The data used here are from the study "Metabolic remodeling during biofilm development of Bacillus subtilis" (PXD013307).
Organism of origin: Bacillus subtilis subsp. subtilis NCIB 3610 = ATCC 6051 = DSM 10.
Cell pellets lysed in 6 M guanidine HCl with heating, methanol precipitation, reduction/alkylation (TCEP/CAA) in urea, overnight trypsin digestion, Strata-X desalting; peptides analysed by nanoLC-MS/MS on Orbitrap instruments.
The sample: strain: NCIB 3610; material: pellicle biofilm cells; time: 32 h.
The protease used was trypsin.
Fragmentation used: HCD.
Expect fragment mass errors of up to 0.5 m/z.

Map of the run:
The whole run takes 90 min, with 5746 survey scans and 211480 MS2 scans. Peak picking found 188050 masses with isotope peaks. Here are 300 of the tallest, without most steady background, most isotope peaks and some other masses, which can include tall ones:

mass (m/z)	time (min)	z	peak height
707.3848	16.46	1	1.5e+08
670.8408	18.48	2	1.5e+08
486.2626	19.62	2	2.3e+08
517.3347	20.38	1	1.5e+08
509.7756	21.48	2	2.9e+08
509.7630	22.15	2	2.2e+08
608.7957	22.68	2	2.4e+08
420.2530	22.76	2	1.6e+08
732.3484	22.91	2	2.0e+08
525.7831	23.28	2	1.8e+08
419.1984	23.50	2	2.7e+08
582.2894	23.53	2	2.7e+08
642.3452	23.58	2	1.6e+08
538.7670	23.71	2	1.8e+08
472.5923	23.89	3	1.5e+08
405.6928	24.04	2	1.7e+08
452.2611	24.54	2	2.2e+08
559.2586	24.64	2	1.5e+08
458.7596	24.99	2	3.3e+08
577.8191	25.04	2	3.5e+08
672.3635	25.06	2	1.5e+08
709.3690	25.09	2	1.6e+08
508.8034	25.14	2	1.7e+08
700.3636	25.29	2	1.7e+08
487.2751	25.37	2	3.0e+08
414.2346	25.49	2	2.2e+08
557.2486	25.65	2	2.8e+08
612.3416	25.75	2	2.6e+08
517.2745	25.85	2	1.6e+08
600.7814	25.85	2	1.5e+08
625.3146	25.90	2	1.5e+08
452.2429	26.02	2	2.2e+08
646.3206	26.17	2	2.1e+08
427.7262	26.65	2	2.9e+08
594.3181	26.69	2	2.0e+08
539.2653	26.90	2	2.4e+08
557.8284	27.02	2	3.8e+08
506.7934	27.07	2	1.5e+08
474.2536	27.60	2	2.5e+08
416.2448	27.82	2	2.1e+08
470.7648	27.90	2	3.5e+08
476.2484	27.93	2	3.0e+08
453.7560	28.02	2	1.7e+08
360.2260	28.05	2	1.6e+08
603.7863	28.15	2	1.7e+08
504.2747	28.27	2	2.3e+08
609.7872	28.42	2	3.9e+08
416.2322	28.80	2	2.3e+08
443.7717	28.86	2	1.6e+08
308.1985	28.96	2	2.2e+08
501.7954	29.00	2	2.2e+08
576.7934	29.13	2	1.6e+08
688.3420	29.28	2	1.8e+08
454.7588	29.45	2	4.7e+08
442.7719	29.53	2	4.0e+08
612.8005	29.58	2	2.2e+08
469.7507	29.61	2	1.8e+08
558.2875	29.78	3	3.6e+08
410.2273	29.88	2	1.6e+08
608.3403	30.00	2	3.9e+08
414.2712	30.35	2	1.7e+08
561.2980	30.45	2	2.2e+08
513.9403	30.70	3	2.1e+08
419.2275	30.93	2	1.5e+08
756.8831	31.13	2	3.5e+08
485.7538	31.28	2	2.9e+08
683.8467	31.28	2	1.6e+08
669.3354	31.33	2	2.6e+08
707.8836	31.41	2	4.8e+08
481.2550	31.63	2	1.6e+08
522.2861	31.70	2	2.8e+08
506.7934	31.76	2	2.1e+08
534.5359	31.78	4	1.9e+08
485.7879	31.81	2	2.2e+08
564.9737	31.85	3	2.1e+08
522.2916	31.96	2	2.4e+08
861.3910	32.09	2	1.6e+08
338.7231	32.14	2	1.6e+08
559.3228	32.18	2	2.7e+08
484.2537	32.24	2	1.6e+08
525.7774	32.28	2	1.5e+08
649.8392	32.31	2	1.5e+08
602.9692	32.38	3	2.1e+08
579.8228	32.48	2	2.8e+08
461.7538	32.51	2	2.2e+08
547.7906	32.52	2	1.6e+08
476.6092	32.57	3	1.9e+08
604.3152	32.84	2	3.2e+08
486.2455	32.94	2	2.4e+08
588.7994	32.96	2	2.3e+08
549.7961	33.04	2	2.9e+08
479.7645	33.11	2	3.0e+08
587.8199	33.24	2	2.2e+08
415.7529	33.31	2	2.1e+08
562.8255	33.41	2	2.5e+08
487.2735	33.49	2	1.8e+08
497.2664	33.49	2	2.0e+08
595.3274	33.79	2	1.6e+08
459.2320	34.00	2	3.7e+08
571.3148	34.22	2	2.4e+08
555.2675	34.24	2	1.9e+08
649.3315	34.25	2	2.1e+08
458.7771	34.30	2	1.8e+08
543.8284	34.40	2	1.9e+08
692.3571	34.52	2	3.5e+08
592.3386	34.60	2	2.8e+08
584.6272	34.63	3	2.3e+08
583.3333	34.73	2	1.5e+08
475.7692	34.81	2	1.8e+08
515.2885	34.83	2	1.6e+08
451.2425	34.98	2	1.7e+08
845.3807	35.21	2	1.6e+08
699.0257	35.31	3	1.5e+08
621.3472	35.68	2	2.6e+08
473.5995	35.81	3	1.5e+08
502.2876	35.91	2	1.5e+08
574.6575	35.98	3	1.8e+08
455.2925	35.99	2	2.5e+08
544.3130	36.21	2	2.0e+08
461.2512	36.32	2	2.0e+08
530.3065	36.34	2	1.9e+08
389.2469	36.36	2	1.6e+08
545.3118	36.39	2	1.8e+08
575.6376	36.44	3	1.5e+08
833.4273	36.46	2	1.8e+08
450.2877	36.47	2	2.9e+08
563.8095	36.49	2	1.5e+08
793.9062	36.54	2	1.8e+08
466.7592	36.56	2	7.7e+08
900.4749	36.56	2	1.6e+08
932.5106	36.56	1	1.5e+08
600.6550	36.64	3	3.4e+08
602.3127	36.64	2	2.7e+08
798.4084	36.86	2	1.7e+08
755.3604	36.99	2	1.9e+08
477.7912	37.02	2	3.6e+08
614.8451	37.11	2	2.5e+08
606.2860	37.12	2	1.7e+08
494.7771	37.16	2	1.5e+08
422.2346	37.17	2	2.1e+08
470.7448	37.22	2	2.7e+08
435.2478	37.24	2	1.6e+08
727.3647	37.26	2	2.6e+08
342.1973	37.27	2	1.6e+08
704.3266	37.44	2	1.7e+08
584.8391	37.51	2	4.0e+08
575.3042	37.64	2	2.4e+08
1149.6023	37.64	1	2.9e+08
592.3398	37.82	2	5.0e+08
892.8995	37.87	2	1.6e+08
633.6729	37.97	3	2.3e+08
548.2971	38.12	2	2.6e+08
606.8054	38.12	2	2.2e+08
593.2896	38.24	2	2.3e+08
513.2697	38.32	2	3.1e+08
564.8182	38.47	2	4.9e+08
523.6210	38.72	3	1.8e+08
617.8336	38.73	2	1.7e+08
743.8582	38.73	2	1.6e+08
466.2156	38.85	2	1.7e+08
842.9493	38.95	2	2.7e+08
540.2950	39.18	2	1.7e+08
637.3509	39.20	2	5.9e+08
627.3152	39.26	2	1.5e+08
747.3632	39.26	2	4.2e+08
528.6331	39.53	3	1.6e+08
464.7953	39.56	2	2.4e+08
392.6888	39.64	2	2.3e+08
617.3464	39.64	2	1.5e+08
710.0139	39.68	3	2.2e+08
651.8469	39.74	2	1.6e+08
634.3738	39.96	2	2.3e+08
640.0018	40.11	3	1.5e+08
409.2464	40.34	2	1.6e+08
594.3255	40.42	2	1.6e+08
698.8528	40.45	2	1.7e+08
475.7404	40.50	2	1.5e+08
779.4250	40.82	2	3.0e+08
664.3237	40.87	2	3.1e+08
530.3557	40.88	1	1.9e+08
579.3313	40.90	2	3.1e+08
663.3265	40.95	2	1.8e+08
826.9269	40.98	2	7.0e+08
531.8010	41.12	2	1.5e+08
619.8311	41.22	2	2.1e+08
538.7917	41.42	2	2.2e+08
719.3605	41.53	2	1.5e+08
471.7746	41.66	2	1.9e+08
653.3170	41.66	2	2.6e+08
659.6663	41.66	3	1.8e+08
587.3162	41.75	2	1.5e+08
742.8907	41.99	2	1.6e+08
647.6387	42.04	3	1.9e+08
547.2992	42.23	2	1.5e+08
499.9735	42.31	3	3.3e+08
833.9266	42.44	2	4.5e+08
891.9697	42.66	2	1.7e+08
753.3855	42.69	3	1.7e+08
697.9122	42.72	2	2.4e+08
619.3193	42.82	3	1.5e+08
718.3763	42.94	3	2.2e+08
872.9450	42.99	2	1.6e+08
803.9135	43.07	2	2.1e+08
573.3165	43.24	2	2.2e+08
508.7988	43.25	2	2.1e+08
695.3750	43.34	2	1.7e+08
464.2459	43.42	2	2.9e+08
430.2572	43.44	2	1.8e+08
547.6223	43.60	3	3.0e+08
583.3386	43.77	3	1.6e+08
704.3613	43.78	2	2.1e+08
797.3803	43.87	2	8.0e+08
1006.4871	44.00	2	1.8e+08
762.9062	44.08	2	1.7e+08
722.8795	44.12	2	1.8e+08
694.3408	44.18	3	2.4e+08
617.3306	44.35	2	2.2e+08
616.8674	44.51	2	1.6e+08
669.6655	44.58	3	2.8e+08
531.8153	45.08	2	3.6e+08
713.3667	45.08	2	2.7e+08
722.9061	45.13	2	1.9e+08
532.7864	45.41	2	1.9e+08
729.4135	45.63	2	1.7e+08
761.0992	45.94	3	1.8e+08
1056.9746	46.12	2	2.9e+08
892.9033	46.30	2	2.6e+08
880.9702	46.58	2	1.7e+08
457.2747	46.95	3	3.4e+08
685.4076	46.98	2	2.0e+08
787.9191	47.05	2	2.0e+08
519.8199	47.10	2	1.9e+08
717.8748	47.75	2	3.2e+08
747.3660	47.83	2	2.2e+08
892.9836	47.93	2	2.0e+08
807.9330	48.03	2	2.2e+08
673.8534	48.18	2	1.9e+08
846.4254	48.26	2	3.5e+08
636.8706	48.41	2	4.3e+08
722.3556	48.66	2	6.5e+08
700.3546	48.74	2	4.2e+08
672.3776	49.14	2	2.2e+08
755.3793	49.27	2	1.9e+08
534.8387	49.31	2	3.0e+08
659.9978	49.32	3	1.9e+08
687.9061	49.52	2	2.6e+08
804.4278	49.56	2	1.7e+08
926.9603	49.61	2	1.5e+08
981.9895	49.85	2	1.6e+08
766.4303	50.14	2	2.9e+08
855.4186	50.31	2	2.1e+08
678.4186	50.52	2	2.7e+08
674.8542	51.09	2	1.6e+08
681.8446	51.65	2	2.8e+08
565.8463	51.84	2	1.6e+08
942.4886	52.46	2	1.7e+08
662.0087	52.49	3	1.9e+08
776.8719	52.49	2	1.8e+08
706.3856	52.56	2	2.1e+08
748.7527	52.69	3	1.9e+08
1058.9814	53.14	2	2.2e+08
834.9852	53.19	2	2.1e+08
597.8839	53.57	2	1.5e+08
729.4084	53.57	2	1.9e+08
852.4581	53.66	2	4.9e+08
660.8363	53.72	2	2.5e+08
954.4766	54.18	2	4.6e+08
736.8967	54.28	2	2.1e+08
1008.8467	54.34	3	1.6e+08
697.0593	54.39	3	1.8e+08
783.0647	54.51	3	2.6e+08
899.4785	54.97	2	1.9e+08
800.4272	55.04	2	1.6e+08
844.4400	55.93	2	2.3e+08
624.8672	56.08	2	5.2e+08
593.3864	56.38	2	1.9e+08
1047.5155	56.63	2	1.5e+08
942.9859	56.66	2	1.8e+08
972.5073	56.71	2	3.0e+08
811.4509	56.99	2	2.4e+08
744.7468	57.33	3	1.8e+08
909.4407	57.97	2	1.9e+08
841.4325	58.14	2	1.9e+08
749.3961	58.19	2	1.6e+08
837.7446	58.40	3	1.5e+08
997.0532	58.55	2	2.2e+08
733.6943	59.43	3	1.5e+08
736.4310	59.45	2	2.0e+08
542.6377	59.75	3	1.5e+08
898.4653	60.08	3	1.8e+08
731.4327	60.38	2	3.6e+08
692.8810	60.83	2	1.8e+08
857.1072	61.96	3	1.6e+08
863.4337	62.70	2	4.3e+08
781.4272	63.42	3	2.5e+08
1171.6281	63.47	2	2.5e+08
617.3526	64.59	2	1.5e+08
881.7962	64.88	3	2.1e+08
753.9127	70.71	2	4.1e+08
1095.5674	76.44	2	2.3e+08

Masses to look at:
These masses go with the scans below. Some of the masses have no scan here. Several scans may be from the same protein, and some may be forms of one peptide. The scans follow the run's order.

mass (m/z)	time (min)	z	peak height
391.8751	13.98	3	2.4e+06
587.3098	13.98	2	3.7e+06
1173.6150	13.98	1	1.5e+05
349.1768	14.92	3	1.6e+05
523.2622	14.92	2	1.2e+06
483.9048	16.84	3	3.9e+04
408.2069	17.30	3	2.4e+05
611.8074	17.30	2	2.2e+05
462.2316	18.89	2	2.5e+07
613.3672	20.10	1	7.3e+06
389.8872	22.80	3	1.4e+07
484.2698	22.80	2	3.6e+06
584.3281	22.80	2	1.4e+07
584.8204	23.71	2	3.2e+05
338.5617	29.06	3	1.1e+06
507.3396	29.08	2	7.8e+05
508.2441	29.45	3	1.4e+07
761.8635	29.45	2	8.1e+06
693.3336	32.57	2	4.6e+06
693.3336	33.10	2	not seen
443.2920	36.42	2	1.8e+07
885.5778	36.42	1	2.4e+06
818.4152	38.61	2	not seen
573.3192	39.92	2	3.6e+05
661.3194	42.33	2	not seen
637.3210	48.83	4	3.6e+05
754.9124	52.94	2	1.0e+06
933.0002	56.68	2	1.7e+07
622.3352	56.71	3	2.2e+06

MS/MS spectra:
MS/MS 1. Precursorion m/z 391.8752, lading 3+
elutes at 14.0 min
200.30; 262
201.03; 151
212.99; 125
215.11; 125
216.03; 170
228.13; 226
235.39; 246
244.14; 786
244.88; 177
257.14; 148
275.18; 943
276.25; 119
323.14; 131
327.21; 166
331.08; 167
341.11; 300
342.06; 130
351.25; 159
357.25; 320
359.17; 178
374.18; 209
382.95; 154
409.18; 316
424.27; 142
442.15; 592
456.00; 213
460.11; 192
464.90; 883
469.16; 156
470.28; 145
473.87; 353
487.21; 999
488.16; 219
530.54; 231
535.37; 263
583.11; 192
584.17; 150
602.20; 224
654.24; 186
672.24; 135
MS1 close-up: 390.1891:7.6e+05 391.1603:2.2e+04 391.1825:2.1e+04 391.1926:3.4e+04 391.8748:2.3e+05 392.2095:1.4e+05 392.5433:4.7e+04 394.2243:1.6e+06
Fragment matches:
275.18	y2 +KK
487.21	y4 +PD
602.20	y5 +D
409.18	y7++ +SK
473.87	y8++ +E
530.54	y9++ +L
228.13	b2 +NL
357.25	b3 +E
257.14	y2-H2O
244.14	y6+++ or y4++
488.16	y4 M+1
Potential peptides:
* NLESKDPDKK (99%)
Source protein: Probable amino-acid-binding protein YxeM (yxeM, P54952)

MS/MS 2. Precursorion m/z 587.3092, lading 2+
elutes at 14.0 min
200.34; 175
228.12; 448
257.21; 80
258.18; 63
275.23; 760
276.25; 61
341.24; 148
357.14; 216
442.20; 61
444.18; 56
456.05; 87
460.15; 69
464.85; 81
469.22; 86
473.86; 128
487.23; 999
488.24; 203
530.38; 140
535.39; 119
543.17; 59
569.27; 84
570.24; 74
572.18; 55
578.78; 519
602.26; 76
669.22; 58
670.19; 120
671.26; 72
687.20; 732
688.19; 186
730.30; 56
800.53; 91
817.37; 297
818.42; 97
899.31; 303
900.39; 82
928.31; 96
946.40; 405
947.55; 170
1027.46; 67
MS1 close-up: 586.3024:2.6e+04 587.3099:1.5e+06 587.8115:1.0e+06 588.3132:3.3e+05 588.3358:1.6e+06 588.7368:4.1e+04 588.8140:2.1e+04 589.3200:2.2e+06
The same neutral mass as scan 1, in a different charge state and at about the same time. The peaks in common include that scan's b2, b3, y2, y4, y5, y8++ and y9++.
Fragment matches:
275.23	y2 +KK
487.23	y4 +PD
602.26	y5 +D
730.30	y6 +K
817.37	y7 +S
946.40	y8 +E
473.86	y8++
530.38	y9++ +L
228.12	b2 +NL
357.14	b3 +E
444.18	b4 +S
572.18	b5 +K
687.20	b6 +D
899.31	b8 +PD
1027.46	b9 +K
257.21	y2-H2O
469.22	y4-H2O
464.85	y8-H2O++
669.22	b6-H2O
670.19	b6-NH3
488.24	y4 M+1
688.19	b6 M+1
818.42	y7 M+1
900.39	b8 M+1
947.55	y8 M+1
Potential peptides:
* NLESKDPDKK (99%)
Source protein: Probable amino-acid-binding protein YxeM (yxeM, P54952)

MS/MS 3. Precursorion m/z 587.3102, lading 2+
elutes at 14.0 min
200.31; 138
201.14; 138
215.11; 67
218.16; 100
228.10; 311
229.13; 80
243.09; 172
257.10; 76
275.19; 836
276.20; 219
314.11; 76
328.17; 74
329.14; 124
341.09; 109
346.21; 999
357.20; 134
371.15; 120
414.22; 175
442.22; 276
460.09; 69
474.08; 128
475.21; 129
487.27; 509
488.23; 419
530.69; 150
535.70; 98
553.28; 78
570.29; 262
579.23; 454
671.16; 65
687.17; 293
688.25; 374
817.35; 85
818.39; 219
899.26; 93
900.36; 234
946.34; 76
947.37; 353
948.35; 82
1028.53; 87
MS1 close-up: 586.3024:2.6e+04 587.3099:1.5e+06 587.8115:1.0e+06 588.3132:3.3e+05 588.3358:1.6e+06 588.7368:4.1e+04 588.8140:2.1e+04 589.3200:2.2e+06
Same precursor as scan 2 and at about the same time. Recurring here: scan 2's b2, b3, b6, b8, y2, y4, y7 and y8.
Fragment matches:
275.19	y2 +KK
487.27	y4 +PD
817.35	y7 +SKD
946.34	y8 +E
228.10	b2 +NL
357.20	b3 +E
687.17	b6 +SKD
899.26	b8 +PD
257.10	y2-H2O
329.14	a3
579.23	precursor-NH3++
Potential peptides:
* NLESKDPDKK (99%)
Source protein: Probable amino-acid-binding protein YxeM (yxeM, P54952)

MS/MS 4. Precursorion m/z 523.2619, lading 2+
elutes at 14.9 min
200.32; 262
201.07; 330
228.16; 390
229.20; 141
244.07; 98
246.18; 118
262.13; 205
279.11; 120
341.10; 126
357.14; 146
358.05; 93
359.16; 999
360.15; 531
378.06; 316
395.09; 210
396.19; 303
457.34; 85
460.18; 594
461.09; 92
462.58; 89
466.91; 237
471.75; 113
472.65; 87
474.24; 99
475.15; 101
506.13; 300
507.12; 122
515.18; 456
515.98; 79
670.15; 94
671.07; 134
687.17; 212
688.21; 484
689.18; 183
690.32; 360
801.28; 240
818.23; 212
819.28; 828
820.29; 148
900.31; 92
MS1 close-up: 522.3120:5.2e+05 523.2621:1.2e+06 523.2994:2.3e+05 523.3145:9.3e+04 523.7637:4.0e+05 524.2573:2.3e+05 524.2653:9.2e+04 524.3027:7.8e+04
Compared with scan 1, this peptide measures about 128.09 Da lighter. The peaks in common include scan 1's b2 and b3. Moved by the same mass: scan 1's y4 to 359.16 (y3 here), y5 to 474.24 (y4 here).
Fragment matches:
262.13	y2 +DK
359.16	y3 +P
474.24	y4 +D
818.23	y7 +ESK
228.16	b2 +NL
357.14	b3 +E
687.17	b6 +SKD
244.07	y2-H2O
341.10	y3-H2O
801.28	y7-NH3
670.15	b6-NH3
515.18	precursor-NH3++
Potential peptides:
* NLESKDPDK (99%)
Source protein: Probable amino-acid-binding protein YxeM (yxeM, P54952)

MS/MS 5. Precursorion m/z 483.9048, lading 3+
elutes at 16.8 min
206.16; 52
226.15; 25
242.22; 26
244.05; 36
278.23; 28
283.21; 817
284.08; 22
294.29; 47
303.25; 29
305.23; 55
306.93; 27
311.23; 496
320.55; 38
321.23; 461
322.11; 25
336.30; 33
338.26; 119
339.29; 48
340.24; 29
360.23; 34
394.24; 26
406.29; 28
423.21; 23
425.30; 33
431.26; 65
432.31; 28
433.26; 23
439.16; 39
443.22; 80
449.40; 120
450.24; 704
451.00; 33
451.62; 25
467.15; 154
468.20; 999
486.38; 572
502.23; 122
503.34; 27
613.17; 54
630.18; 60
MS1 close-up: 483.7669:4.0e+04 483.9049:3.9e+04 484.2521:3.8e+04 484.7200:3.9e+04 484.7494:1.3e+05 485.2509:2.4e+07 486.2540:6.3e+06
Fragment matches: nothing assigned
Potential peptides: none found

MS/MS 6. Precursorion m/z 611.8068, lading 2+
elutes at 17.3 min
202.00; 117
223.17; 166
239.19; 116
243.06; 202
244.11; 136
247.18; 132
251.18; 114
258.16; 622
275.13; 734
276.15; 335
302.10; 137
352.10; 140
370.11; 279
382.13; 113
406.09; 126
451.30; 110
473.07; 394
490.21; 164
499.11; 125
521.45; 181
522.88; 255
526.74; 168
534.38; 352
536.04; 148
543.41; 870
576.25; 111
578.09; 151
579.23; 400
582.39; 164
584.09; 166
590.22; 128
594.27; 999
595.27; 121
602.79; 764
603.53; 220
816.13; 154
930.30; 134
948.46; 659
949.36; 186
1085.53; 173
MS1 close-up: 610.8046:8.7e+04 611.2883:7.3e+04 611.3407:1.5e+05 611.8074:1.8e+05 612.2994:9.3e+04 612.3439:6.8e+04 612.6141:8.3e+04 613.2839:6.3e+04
Fragment matches:
276.15	y2 +EK
490.21	y4 +TI
948.46	y8
1085.53	y9 +H
543.41	y9++
275.13	b2 +HH
258.16	y2-H2O
534.38	y9-H2O++
247.18	a2
576.25	a5
602.79	precursor-H2O++
949.36	y8 M+1
Potential peptides:
* HHTVEETIEK (90%)
Source protein: Oxygen-independent coproporphyrinogen-III oxidase-like protein HemZ (hemZ, Q796V8)

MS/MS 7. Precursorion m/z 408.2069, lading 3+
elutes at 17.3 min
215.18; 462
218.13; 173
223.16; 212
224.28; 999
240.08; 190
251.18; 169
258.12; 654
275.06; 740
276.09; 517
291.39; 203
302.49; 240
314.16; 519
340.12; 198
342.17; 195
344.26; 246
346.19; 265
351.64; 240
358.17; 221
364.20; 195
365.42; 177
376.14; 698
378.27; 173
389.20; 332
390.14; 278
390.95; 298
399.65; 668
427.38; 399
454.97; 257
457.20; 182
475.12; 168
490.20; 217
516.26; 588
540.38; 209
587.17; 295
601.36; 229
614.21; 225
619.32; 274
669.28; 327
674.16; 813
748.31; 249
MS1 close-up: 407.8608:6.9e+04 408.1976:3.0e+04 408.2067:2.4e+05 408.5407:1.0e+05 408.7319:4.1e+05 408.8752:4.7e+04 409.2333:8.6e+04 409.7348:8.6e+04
The same neutral mass as scan 6, at another charge and at about the same time. The peaks in common include scan 6's b2, y2 and y4.
Fragment matches:
276.09	y2 +EK
389.20	y3 +I
490.20	y4 +T
619.32	y5 +E
748.31	y6 +E
275.06	b2 +HH
376.14	b3 +T
302.49	b5++ +VE
457.20	b4-H2O
358.17	b6-H2O++ or b3-H2O
475.12	b4 or y8++
Potential peptides:
* HHTVEETIEK (99%)
Source protein: Oxygen-independent coproporphyrinogen-III oxidase-like protein HemZ (hemZ, Q796V8)

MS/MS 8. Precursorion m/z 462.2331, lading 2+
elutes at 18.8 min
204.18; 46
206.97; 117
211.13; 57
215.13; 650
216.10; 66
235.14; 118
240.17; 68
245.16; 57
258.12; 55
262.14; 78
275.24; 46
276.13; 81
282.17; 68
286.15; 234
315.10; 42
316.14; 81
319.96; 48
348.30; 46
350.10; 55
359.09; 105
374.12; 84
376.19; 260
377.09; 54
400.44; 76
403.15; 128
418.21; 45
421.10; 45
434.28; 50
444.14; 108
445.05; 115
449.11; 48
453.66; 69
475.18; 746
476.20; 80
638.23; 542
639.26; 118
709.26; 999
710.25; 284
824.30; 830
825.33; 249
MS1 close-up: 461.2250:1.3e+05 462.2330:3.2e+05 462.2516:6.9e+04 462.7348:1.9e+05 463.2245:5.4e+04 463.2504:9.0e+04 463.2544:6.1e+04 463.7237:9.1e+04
Fragment matches:
262.14	y2 +SR
376.19	y3 +N
475.18	y4 +V
638.23	y5 +Y
709.26	y6 +A
824.30	y7 +D
215.13	b2 +VD
286.15	b3 +A
449.11	b4 +Y
245.16	y2-NH3
359.09	y3-NH3
258.12	a3
421.10	a4
377.09	y3 M+1
476.20	y4 M+1
639.26	y5 M+1
710.25	y6 M+1
825.33	y7 M+1
Potential peptides:
* VDAYVNSR (99%)
Source protein: Probable amino-acid-binding protein YxeM (yxeM, P54952)

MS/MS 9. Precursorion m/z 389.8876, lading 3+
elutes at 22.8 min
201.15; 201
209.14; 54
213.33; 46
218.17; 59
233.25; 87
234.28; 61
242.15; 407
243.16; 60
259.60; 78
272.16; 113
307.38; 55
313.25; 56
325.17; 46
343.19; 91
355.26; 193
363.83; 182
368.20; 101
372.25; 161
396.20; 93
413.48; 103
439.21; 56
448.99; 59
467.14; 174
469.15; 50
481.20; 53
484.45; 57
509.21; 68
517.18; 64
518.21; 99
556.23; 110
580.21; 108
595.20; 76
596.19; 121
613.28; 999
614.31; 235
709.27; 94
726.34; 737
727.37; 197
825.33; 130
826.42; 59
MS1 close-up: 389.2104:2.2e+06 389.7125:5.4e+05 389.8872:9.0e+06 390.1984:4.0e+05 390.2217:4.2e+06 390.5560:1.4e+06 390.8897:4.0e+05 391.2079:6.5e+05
Fragment matches:
218.17	y2 +AK
355.26	y3 +H
469.15	y4 +N
556.23	y5 +S
613.28	y6 +G
307.38	y6++
726.34	y7 +L
363.83	y7++
825.33	y8 +V
413.48	y8++
448.99	y9++ +A
484.45	y10++ +A
201.15	b2 +TV
272.16	b3 +A
343.19	b4 +A
325.17	b4-H2O
614.31	y6 M+1
727.37	y7 M+1
826.42	y8 M+1
Potential peptides:
* TVAAVLGSNHAK (99%)
Source protein: Probable amino-acid-binding protein YxeM (yxeM, P54952)

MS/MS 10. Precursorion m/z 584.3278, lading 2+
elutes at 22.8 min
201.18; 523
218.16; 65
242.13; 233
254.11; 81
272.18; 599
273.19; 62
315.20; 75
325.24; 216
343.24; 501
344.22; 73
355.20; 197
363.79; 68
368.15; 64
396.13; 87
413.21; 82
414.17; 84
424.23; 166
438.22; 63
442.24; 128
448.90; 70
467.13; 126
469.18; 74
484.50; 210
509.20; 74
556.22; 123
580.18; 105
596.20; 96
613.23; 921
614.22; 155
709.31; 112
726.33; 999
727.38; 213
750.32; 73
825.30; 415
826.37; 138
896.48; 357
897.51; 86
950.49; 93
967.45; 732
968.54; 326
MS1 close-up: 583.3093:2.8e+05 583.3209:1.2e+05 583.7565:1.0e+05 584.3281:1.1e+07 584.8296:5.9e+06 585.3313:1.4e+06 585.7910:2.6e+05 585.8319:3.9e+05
Same neutral mass as scan 9, at another charge and at about the same time. Shared peaks include scan 9's y5, y6, y7, y7++, y8, y8++, y9++ and y10++.
Fragment matches:
218.16	y2 +AK
355.20	y3 +H
469.18	y4 +N
556.22	y5 +S
613.23	y6 +G
726.33	y7 +L
363.79	y7++
825.30	y8 +V
413.21	y8++
896.48	y9 +A
448.90	y9++
967.45	y10 +A
484.50	y10++
201.18	b2 +TV
272.18	b3 +A
343.24	b4 +A
442.24	b5 +V
950.49	b10
596.20	y6-NH3
709.31	y7-NH3
254.11	b3-H2O
325.24	b4-H2O
424.23	b5-H2O
315.20	a4
414.17	a5
614.22	y6 M+1
727.38	y7 M+1
826.37	y8 M+1
897.51	y9 M+1
968.54	y10 M+1
Potential peptides:
* TVAAVLGSNHAK (99%)
Source protein: Probable amino-acid-binding protein YxeM (yxeM, P54952)

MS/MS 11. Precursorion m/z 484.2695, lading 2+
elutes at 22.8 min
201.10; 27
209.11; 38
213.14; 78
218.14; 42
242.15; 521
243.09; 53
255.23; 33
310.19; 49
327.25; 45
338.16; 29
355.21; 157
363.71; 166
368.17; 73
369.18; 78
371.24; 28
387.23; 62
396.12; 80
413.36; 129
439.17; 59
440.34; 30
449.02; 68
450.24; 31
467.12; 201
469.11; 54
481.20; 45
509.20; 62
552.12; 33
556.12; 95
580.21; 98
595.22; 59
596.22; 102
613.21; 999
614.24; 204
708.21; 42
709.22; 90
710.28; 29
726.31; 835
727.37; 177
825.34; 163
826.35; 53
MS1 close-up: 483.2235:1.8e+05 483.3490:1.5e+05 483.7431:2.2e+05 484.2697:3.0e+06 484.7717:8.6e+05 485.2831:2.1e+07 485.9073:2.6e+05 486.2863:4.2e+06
Relative to scan 9, the neutral mass is about 200.12 Da lighter. The two peak together, so the shorter may have broken off the longer in the ion source. Recurring here: scan 9's y2, y4, y5, y6, y7, y7++, y8 and y8++.
Fragment matches:
218.14	y2 +AK
469.11	y4 +NH
556.12	y5 +S
613.21	y6 +G
726.31	y7 +L
363.71	y7++
825.34	y8 +V
413.36	y8++
242.15	b3 +AAV
201.10	y2-NH3
708.21	y7-H2O
709.22	y7-NH3
481.20	b6-H2O
327.25	a4
355.21	y3 or b4
596.22	b7-NH3 or y6-NH3
614.24	y6 M+1
710.28	y7-NH3 M+1
727.37	y7 M+1
826.35	y8 M+1
Potential peptides:
* AAVLGSNHAK (99%)
Source protein: Probable amino-acid-binding protein YxeM (yxeM, P54952)

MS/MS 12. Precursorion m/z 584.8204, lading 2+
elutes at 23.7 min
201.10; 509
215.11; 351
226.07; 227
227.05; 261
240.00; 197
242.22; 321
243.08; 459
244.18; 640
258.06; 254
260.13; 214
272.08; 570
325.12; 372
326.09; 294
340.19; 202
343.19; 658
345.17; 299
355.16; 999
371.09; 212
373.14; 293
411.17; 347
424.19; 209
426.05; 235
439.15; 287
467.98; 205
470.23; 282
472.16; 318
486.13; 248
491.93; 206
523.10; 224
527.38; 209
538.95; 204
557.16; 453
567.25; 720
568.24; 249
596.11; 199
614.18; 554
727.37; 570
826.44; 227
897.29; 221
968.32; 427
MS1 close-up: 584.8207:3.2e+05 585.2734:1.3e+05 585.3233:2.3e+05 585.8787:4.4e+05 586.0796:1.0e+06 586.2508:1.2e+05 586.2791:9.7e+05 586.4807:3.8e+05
Against scan 10, the neutral mass is about 0.99 Da heavier. The peaks in common include that scan's b2, b3, b4 and y3.
Fragment matches:
355.16	y3 +HAK
470.23	y4 +N(deam)
557.16	y5 +S
614.18	y6 +G
727.37	y7 +L
826.44	y8 +V
897.29	y9 +A
968.32	y10 +A
201.10	b2 +TV
272.08	b3 +A
343.19	b4 +A
325.12	b4-H2O
424.19	b5-H2O
244.18	a3
Potential peptides:
* TVAAVLGSN(deam)HAK (95%)
Source protein: Probable amino-acid-binding protein YxeM (yxeM, P54952)

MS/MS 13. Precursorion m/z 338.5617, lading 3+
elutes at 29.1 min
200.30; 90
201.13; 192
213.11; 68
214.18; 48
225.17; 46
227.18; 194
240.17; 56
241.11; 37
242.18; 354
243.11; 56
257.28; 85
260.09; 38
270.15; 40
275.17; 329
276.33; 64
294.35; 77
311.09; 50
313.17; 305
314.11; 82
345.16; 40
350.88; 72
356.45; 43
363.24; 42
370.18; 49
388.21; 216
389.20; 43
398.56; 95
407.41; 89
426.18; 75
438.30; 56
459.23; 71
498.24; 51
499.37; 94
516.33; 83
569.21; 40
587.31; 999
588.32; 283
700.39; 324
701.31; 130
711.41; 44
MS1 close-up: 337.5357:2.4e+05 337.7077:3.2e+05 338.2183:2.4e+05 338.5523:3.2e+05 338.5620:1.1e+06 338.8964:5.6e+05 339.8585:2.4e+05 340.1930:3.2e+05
Fragment matches:
275.17	y2 +KK
388.21	y3 +I
516.33	y4 +Q
587.31	y5 +A
294.35	y5++
700.39	y6 +I
350.88	y6++
407.41	y7++ +L
201.13	b2 +TV
498.24	b5 +LIA
389.20	y3 M+1
588.32	y5 M+1
701.31	y6 M+1
Potential peptides:
* TVLIAQIKK (99%)
Source protein: Probable amino-acid-binding protein YxeM (yxeM, P54952)

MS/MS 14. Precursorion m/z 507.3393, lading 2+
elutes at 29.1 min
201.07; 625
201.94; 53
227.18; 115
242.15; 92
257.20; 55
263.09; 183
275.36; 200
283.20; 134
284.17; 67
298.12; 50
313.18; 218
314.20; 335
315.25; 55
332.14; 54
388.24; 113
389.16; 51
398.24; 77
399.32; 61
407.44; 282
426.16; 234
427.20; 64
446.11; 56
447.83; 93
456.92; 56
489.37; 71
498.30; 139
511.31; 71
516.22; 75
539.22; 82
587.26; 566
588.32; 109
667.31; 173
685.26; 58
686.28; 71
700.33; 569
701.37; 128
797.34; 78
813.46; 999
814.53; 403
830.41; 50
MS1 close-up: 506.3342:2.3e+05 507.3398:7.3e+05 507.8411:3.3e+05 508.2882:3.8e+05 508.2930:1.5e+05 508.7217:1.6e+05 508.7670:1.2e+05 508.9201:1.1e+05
The same neutral mass as scan 13, in a different charge state and at about the same time. The peaks in common include that scan's b2, y3, y4, y5, y6 and y7++.
Fragment matches:
388.24	y3 +IKK
516.22	y4 +Q
587.26	y5 +A
700.33	y6 +I
813.46	y7 +L
407.44	y7++
456.92	y8++ +V
201.07	b2 +TV
314.20	b3 +L
427.20	b4 +I
257.20	y2-H2O
588.32	y5 M+1
701.37	y6 M+1
814.53	y7 M+1
Potential peptides:
* TVLIAQIKK (99%)
Source protein: Probable amino-acid-binding protein YxeM (yxeM, P54952)

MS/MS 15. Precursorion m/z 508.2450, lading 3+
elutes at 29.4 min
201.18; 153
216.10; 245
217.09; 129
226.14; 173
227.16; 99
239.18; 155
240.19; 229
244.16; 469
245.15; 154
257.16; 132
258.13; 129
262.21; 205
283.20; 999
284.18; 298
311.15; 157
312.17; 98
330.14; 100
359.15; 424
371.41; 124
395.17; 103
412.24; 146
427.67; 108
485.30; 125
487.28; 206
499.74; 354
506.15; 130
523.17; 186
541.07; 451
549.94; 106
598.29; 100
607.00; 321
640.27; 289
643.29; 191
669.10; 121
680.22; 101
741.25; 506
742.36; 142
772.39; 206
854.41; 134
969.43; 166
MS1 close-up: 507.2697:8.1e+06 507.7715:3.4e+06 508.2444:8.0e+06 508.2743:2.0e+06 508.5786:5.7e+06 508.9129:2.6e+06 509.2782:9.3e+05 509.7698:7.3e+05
Fragment matches:
412.24	y3 +QKH
541.07	y4 +E
640.27	y5 +V
741.25	y6 +T
371.41	y6++
854.41	y7 +I
427.67	y7++
969.43	y8 +D
485.30	y8++
549.94	y9++ +E
607.00	y10++ +N
680.22	y11++ +F
311.15	b2 +YF
669.10	b5 +NED
395.17	y3-NH3
523.17	y4-H2O
283.20	a2
742.36	y6 M+1
Potential peptides:
* YFNEDITVEQKH (99%)
Source protein: Probable amino-acid-binding protein YxeM (yxeM, P54952)

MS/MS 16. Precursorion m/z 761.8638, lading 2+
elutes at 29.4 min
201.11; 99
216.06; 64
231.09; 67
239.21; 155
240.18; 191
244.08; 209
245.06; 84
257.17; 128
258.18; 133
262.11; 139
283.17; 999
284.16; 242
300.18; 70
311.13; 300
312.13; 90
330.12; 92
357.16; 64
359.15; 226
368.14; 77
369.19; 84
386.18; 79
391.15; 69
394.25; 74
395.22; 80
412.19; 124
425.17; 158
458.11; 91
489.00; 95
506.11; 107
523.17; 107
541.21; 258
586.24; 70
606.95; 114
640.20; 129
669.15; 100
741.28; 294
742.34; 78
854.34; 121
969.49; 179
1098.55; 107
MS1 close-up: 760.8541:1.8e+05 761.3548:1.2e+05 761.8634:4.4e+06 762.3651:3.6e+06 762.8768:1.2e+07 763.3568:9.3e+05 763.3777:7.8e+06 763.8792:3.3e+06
The same neutral mass as scan 15, in a different charge state and at about the same time. Recurring here: that scan's b5, y3, y4, y5, y6, y7, y8 and y10++.
Fragment matches:
284.16	y2 +KH
412.19	y3 +Q
541.21	y4 +E
640.20	y5 +V
741.28	y6 +T
854.34	y7 +I
969.49	y8 +D
1098.55	y9 +E
606.95	y10++ +N
311.13	b2 +YF
425.17	b3 +N
669.15	b5 +ED
394.25	y3-H2O
395.22	y3-NH3
523.17	y4-H2O
283.17	a2
742.34	y6 M+1
Potential peptides:
* YFNEDITVEQKH (99%)
Source protein: Probable amino-acid-binding protein YxeM (yxeM, P54952)

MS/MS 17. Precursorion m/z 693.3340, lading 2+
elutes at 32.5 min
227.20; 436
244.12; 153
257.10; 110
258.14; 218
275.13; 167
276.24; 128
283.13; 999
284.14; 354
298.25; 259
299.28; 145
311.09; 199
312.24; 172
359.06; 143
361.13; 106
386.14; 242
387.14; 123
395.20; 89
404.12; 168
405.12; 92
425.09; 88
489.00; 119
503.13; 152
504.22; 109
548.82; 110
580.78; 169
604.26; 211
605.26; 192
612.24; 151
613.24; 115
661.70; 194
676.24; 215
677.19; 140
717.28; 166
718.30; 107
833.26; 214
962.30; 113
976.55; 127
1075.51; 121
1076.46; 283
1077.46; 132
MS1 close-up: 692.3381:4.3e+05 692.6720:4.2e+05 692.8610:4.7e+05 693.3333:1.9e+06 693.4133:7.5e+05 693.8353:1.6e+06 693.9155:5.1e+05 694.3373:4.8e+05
Relative to scan 16, this peptide measures about 137.06 Da lighter. The peaks in common include scan 16's b2 and b3. Moved by the same mass: that scan's y3 to 275.13 (y2 here), y4 to 404.12 (y3 here), y5 to 503.13 (y4 here), y6 to 604.26 (y5 here), y7 to 717.28 (y6 here).
Fragment matches:
275.13	y2 +QK
404.12	y3 +E
503.13	y4 +V
604.26	y5 +T
717.28	y6 +I
359.06	y6++
1075.51	y9 +NED
311.09	b2 +YF
425.09	b3 +N
257.10	y2-H2O
258.14	y2-NH3
386.14	y3-H2O
283.13	a2
Potential peptides:
* YFNEDITVEQK (99%)
Source protein: Probable amino-acid-binding protein YxeM (yxeM, P54952)

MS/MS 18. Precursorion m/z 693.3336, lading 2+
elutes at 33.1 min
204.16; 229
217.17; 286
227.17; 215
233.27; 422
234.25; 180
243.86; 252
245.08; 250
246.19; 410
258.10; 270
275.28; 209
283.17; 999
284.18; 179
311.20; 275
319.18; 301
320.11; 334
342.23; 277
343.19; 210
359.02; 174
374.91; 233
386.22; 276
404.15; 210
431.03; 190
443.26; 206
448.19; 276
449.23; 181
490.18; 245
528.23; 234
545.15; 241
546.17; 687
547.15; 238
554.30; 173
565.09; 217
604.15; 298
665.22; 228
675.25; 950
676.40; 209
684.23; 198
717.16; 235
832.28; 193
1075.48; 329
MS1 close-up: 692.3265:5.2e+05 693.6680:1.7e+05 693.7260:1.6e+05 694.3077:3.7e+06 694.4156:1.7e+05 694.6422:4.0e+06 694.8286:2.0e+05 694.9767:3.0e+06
The same precursor as scan 17. Shared peaks include scan 17's b2, y2, y3, y5, y6, y6++ and y9.
Fragment matches:
275.28	y2 +QK
404.15	y3 +E
604.15	y5 +TV
717.16	y6 +I
359.02	y6++
832.28	y7 +D
1075.48	y9 +NE
311.20	b2 +YF
554.30	b4 +NE
258.10	y2-NH3
283.17	a2
684.23	precursor-H2O++
Potential peptides:
* YFNEDITVEQK (99%)
Source protein: Probable amino-acid-binding protein YxeM (yxeM, P54952)

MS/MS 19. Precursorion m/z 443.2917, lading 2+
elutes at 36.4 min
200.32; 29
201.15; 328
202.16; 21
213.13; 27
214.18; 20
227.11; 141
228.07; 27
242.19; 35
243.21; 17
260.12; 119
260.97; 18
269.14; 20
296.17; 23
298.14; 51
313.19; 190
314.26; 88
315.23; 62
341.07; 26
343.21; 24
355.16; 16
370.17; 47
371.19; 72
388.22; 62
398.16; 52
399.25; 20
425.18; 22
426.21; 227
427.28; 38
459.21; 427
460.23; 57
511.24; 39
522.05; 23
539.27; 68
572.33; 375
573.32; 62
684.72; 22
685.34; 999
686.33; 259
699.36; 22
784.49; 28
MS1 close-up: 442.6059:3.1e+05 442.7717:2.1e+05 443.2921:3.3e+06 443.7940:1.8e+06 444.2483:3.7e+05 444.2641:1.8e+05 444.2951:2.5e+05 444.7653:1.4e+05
Compared with scan 13, the neutral mass is about 128.09 Da lighter. Shared peaks include scan 13's b2. Moved by the same mass, divided by the ion's charge: that scan's y3 to 260.12 (y2 here), y4 to 388.22 (y3 here), y5 to 459.21 (y4 here), y6 to 572.33 (y5 here), y7++ to 343.21 (y6++ here).
Fragment matches:
260.12	y2 +IK
388.22	y3 +Q
459.21	y4 +A
572.33	y5 +I
685.34	y6 +L
343.21	y6++
784.49	y7 +V
201.15	b2 +TV
427.28	b4 +LI
242.19	y2-H2O
370.17	y3-H2O
371.19	y3-NH3
296.17	b3-H2O
460.23	y4 M+1
573.32	y5 M+1
686.33	y6 M+1
Potential peptides:
* TVLIAQIK (99%)
Source protein: Probable amino-acid-binding protein YxeM (yxeM, P54952)

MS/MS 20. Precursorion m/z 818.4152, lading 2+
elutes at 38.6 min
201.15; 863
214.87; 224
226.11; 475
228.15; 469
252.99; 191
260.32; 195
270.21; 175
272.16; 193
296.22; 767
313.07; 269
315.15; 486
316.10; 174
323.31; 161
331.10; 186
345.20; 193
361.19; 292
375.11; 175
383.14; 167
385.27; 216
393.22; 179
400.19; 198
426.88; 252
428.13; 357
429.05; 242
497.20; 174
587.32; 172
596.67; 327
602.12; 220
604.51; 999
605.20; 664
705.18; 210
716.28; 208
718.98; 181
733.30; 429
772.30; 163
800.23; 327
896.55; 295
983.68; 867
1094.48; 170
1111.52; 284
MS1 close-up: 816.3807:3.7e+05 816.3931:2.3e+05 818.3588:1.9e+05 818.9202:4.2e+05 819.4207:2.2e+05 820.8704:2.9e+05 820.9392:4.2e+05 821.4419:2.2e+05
Fragment matches:
260.32	y2 +LK
361.19	y3 +T
604.51	y5 +NE
733.30	y6 +E
896.55	y7 +Y
983.68	y8 +S
1111.52	y9 +Q
605.20	y10++ +P
201.15	b2 +IS
428.13	b4 +IN
587.32	y5-NH3
716.28	y6-NH3
1094.48	y9-NH3
296.22	b3-H2O
400.19	a4
497.20	a5
Potential peptides:
* ISINPQSYENETLK (99%)
Source protein: Oxygen-independent coproporphyrinogen-III oxidase-like protein HemZ (hemZ, Q796V8)

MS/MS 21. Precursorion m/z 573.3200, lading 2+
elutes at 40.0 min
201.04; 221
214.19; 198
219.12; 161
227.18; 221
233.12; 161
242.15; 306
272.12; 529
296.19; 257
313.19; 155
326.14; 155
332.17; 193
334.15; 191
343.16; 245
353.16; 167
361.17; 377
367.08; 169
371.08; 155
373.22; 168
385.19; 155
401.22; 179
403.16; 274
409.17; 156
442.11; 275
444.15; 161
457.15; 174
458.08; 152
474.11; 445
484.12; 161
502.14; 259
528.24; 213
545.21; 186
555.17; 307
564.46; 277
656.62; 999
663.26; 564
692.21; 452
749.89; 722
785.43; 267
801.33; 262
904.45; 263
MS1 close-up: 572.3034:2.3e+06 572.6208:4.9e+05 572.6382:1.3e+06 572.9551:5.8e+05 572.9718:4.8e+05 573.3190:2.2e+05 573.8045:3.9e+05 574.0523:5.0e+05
Fragment matches:
663.26	y5
332.17	y5++
904.45	y8 +AAV
242.15	b2 +QL
313.19	b3 +A
296.19	b3-NH3
367.08	b4-NH3
214.19	a2
564.46	precursor-H2O++
Potential peptides:
* QLAAVPDLYR (85%)
* anything else (15%)
Source protein: Oxygen-independent coproporphyrinogen-III oxidase-like protein HemZ (hemZ, Q796V8)

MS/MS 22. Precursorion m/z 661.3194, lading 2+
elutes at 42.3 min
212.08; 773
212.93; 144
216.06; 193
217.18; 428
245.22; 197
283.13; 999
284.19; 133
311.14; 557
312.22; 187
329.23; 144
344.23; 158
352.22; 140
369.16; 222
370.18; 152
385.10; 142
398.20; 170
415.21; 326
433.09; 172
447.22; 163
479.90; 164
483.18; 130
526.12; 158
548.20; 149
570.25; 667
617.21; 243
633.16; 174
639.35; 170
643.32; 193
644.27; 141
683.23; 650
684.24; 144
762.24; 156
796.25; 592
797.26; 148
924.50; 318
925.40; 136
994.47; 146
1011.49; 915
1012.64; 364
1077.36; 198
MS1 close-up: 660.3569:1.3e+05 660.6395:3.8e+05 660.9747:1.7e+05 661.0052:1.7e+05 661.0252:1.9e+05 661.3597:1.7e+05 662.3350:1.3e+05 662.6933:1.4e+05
Fragment matches:
633.16	y5
762.24	y6 +E
1077.36	y9 +SDI
245.22	b2 +ML
447.22	b4 +SD
217.18	a2
Potential peptides:
* MLSDIEDELTR (60%)
* anything else (40%)
Source protein: Uncharacterized protein YppD (yppD, P50832), if the peptide is right

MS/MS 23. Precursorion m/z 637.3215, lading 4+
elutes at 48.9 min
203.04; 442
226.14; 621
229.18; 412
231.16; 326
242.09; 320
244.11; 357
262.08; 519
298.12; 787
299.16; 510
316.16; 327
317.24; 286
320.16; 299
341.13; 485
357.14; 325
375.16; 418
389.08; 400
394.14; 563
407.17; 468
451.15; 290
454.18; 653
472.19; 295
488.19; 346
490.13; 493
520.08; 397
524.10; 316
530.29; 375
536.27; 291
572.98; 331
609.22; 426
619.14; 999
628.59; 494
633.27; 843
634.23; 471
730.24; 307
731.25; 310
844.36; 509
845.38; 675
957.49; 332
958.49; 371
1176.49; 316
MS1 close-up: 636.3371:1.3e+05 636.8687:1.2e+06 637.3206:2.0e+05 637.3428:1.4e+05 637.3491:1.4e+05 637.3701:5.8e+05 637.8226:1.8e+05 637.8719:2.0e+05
Fragment matches: nothing assigned
Potential peptides: none found

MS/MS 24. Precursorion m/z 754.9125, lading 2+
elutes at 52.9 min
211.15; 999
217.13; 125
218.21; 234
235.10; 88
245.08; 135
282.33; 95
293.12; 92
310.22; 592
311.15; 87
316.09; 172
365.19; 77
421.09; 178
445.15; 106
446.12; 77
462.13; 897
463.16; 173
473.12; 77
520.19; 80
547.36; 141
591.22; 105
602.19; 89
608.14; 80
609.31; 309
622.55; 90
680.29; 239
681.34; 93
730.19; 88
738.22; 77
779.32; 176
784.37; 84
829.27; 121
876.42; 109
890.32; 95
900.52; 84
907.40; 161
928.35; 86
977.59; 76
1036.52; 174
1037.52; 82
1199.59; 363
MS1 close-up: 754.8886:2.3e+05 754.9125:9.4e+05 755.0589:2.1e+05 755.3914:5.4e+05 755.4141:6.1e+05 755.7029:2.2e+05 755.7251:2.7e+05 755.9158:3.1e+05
Fragment matches:
218.21	y2 +AK
365.19	y3 +F
462.13	y4 +P
609.31	y5 +F
680.29	y6 +A
779.32	y7 +V
907.40	y8 +Q
1036.52	y9 +E
1199.59	y10 +Y
211.15	b2 +PI
310.22	b3 +V
473.12	b4 +Y
602.19	b5 +E
730.19	b6 +Q
829.27	b7 +V
900.52	b8 +A
282.33	a3
445.15	y4-NH3 or a4
591.22	y5-H2O or y10-H2O++
463.16	y4 M+1
681.34	y6 M+1
1037.52	y9 M+1
Potential peptides:
* PIVYEQVAFPFAK (99%)
Source protein: Probable amino-acid-binding protein YxeM (yxeM, P54952)

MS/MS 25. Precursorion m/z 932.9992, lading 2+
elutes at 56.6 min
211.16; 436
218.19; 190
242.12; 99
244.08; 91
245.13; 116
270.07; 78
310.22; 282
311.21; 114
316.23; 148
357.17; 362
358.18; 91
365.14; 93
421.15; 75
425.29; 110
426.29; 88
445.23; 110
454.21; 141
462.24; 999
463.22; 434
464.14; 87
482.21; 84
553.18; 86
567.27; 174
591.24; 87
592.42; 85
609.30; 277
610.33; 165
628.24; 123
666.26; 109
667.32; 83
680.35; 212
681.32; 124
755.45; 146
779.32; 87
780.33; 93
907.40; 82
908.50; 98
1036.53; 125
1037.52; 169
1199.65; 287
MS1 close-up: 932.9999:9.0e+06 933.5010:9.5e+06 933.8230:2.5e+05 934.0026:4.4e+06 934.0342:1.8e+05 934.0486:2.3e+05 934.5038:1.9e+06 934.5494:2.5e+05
Compared with scan 24, the neutral mass is about 356.17 Da heavier. The peaks in common include scan 24's y3, y4, y5, y6, y7, y8, y9 and y10. Moved by the same mass: scan 24's b2 to 567.27 (b6 here), b3 to 666.26 (b7 here).
Fragment matches:
218.19	y2 +AK
365.14	y3 +F
462.24	y4 +P
609.30	y5 +F
680.35	y6 +A
779.32	y7 +V
907.40	y8 +Q
1036.53	y9 +E
1199.65	y10 +Y
242.12	b3 +LAG
357.17	b4 +D
454.21	b5 +P
567.27	b6 +I
666.26	b7 +V
445.23	y4-NH3
591.24	y5-H2O or y10-H2O++
358.18	b4 M+1
681.32	y6 M+1
Potential peptides:
* LAGDPIVYEQVAFPFAK (99%)
Source protein: Probable amino-acid-binding protein YxeM (yxeM, P54952)

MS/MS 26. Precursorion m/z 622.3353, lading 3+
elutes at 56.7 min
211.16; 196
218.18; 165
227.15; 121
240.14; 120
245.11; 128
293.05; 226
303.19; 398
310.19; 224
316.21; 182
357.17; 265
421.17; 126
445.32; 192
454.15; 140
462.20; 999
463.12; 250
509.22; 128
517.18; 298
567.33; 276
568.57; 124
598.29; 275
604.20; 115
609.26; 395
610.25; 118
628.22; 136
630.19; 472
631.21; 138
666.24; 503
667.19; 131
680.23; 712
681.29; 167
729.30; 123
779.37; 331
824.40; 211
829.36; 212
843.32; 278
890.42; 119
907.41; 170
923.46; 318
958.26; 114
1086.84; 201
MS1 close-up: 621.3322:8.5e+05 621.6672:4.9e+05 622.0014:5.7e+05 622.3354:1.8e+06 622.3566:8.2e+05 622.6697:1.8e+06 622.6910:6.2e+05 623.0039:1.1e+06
Same neutral mass as scan 25, in a different charge state and at about the same time. The peaks in common include that scan's b6, b7, y2, y4, y5, y6, y7 and y8.
Fragment matches:
218.18	y2 +AK
462.20	y4 +PF
609.26	y5 +F
680.23	y6 +A
779.37	y7 +V
907.41	y8 +Q
357.17	b4
567.33	b6 +PI
666.24	b7 +V
829.36	b8 +Y
958.26	b9 +E
824.40	b15++
890.42	y8-NH3
454.15	b5 or y8++
463.12	y4 M+1
610.25	y5 M+1
667.19	b7 M+1
681.29	y6 M+1
Potential peptides:
* LAGDPIVYEQVAFPFAK (99%)
Source protein: Probable amino-acid-binding protein YxeM (yxeM, P54952)

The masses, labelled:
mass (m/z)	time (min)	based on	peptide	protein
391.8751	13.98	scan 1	NLESKDPDKK	yxeM
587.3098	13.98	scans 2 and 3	NLESKDPDKK	yxeM
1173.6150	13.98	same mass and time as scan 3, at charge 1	NLESKDPDKK	yxeM
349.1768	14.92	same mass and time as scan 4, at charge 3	NLESKDPDK	yxeM
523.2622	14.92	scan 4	NLESKDPDK	yxeM
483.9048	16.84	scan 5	unassigned	-
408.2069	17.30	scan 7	HHTVEETIEK	hemZ
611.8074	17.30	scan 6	HHTVEETIEK	hemZ
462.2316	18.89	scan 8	VDAYVNSR	yxeM
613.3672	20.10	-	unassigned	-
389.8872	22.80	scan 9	TVAAVLGSNHAK	yxeM
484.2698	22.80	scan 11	AAVLGSNHAK	yxeM
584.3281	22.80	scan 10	TVAAVLGSNHAK	yxeM
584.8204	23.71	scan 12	TVAAVLGSN(deam)HAK	yxeM
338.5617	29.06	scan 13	TVLIAQIKK	yxeM
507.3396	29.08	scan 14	TVLIAQIKK	yxeM
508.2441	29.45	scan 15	YFNEDITVEQKH	yxeM
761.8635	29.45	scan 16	YFNEDITVEQKH	yxeM
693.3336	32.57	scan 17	YFNEDITVEQK	yxeM
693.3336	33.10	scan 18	YFNEDITVEQK	yxeM
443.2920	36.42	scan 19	TVLIAQIK	yxeM
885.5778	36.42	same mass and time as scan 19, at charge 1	TVLIAQIK	yxeM
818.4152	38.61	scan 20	ISINPQSYENETLK	hemZ
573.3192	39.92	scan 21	QLAAVPDLYR	hemZ
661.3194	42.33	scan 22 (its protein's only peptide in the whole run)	MLSDIEDELTR (uncertain)	yppD, if the peptide is right (rests on one peptide)
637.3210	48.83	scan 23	unassigned	-
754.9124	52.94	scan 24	PIVYEQVAFPFAK	yxeM
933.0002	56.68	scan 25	LAGDPIVYEQVAFPFAK	yxeM
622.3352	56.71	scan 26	LAGDPIVYEQVAFPFAK	yxeM

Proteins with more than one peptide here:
- Scans 1, 2, 3, 4, 8, 9, 10, 11, 12, 13, 14, 15, 16, 17, 18, 19, 24, 25 and 26: 11 peptides of Probable amino-acid-binding protein YxeM (yxeM, P54952). These scans cover residues 141-162, 183-199, 206-222 and 253-264 of its 264 residues.
- Scans 6, 7, 20 and 21: 3 peptides of Oxygen-independent coproporphyrinogen-III oxidase-like protein HemZ (hemZ, Q796V8). These scans cover residues 157-166, 290-303 and 308-317 of its 501 residues.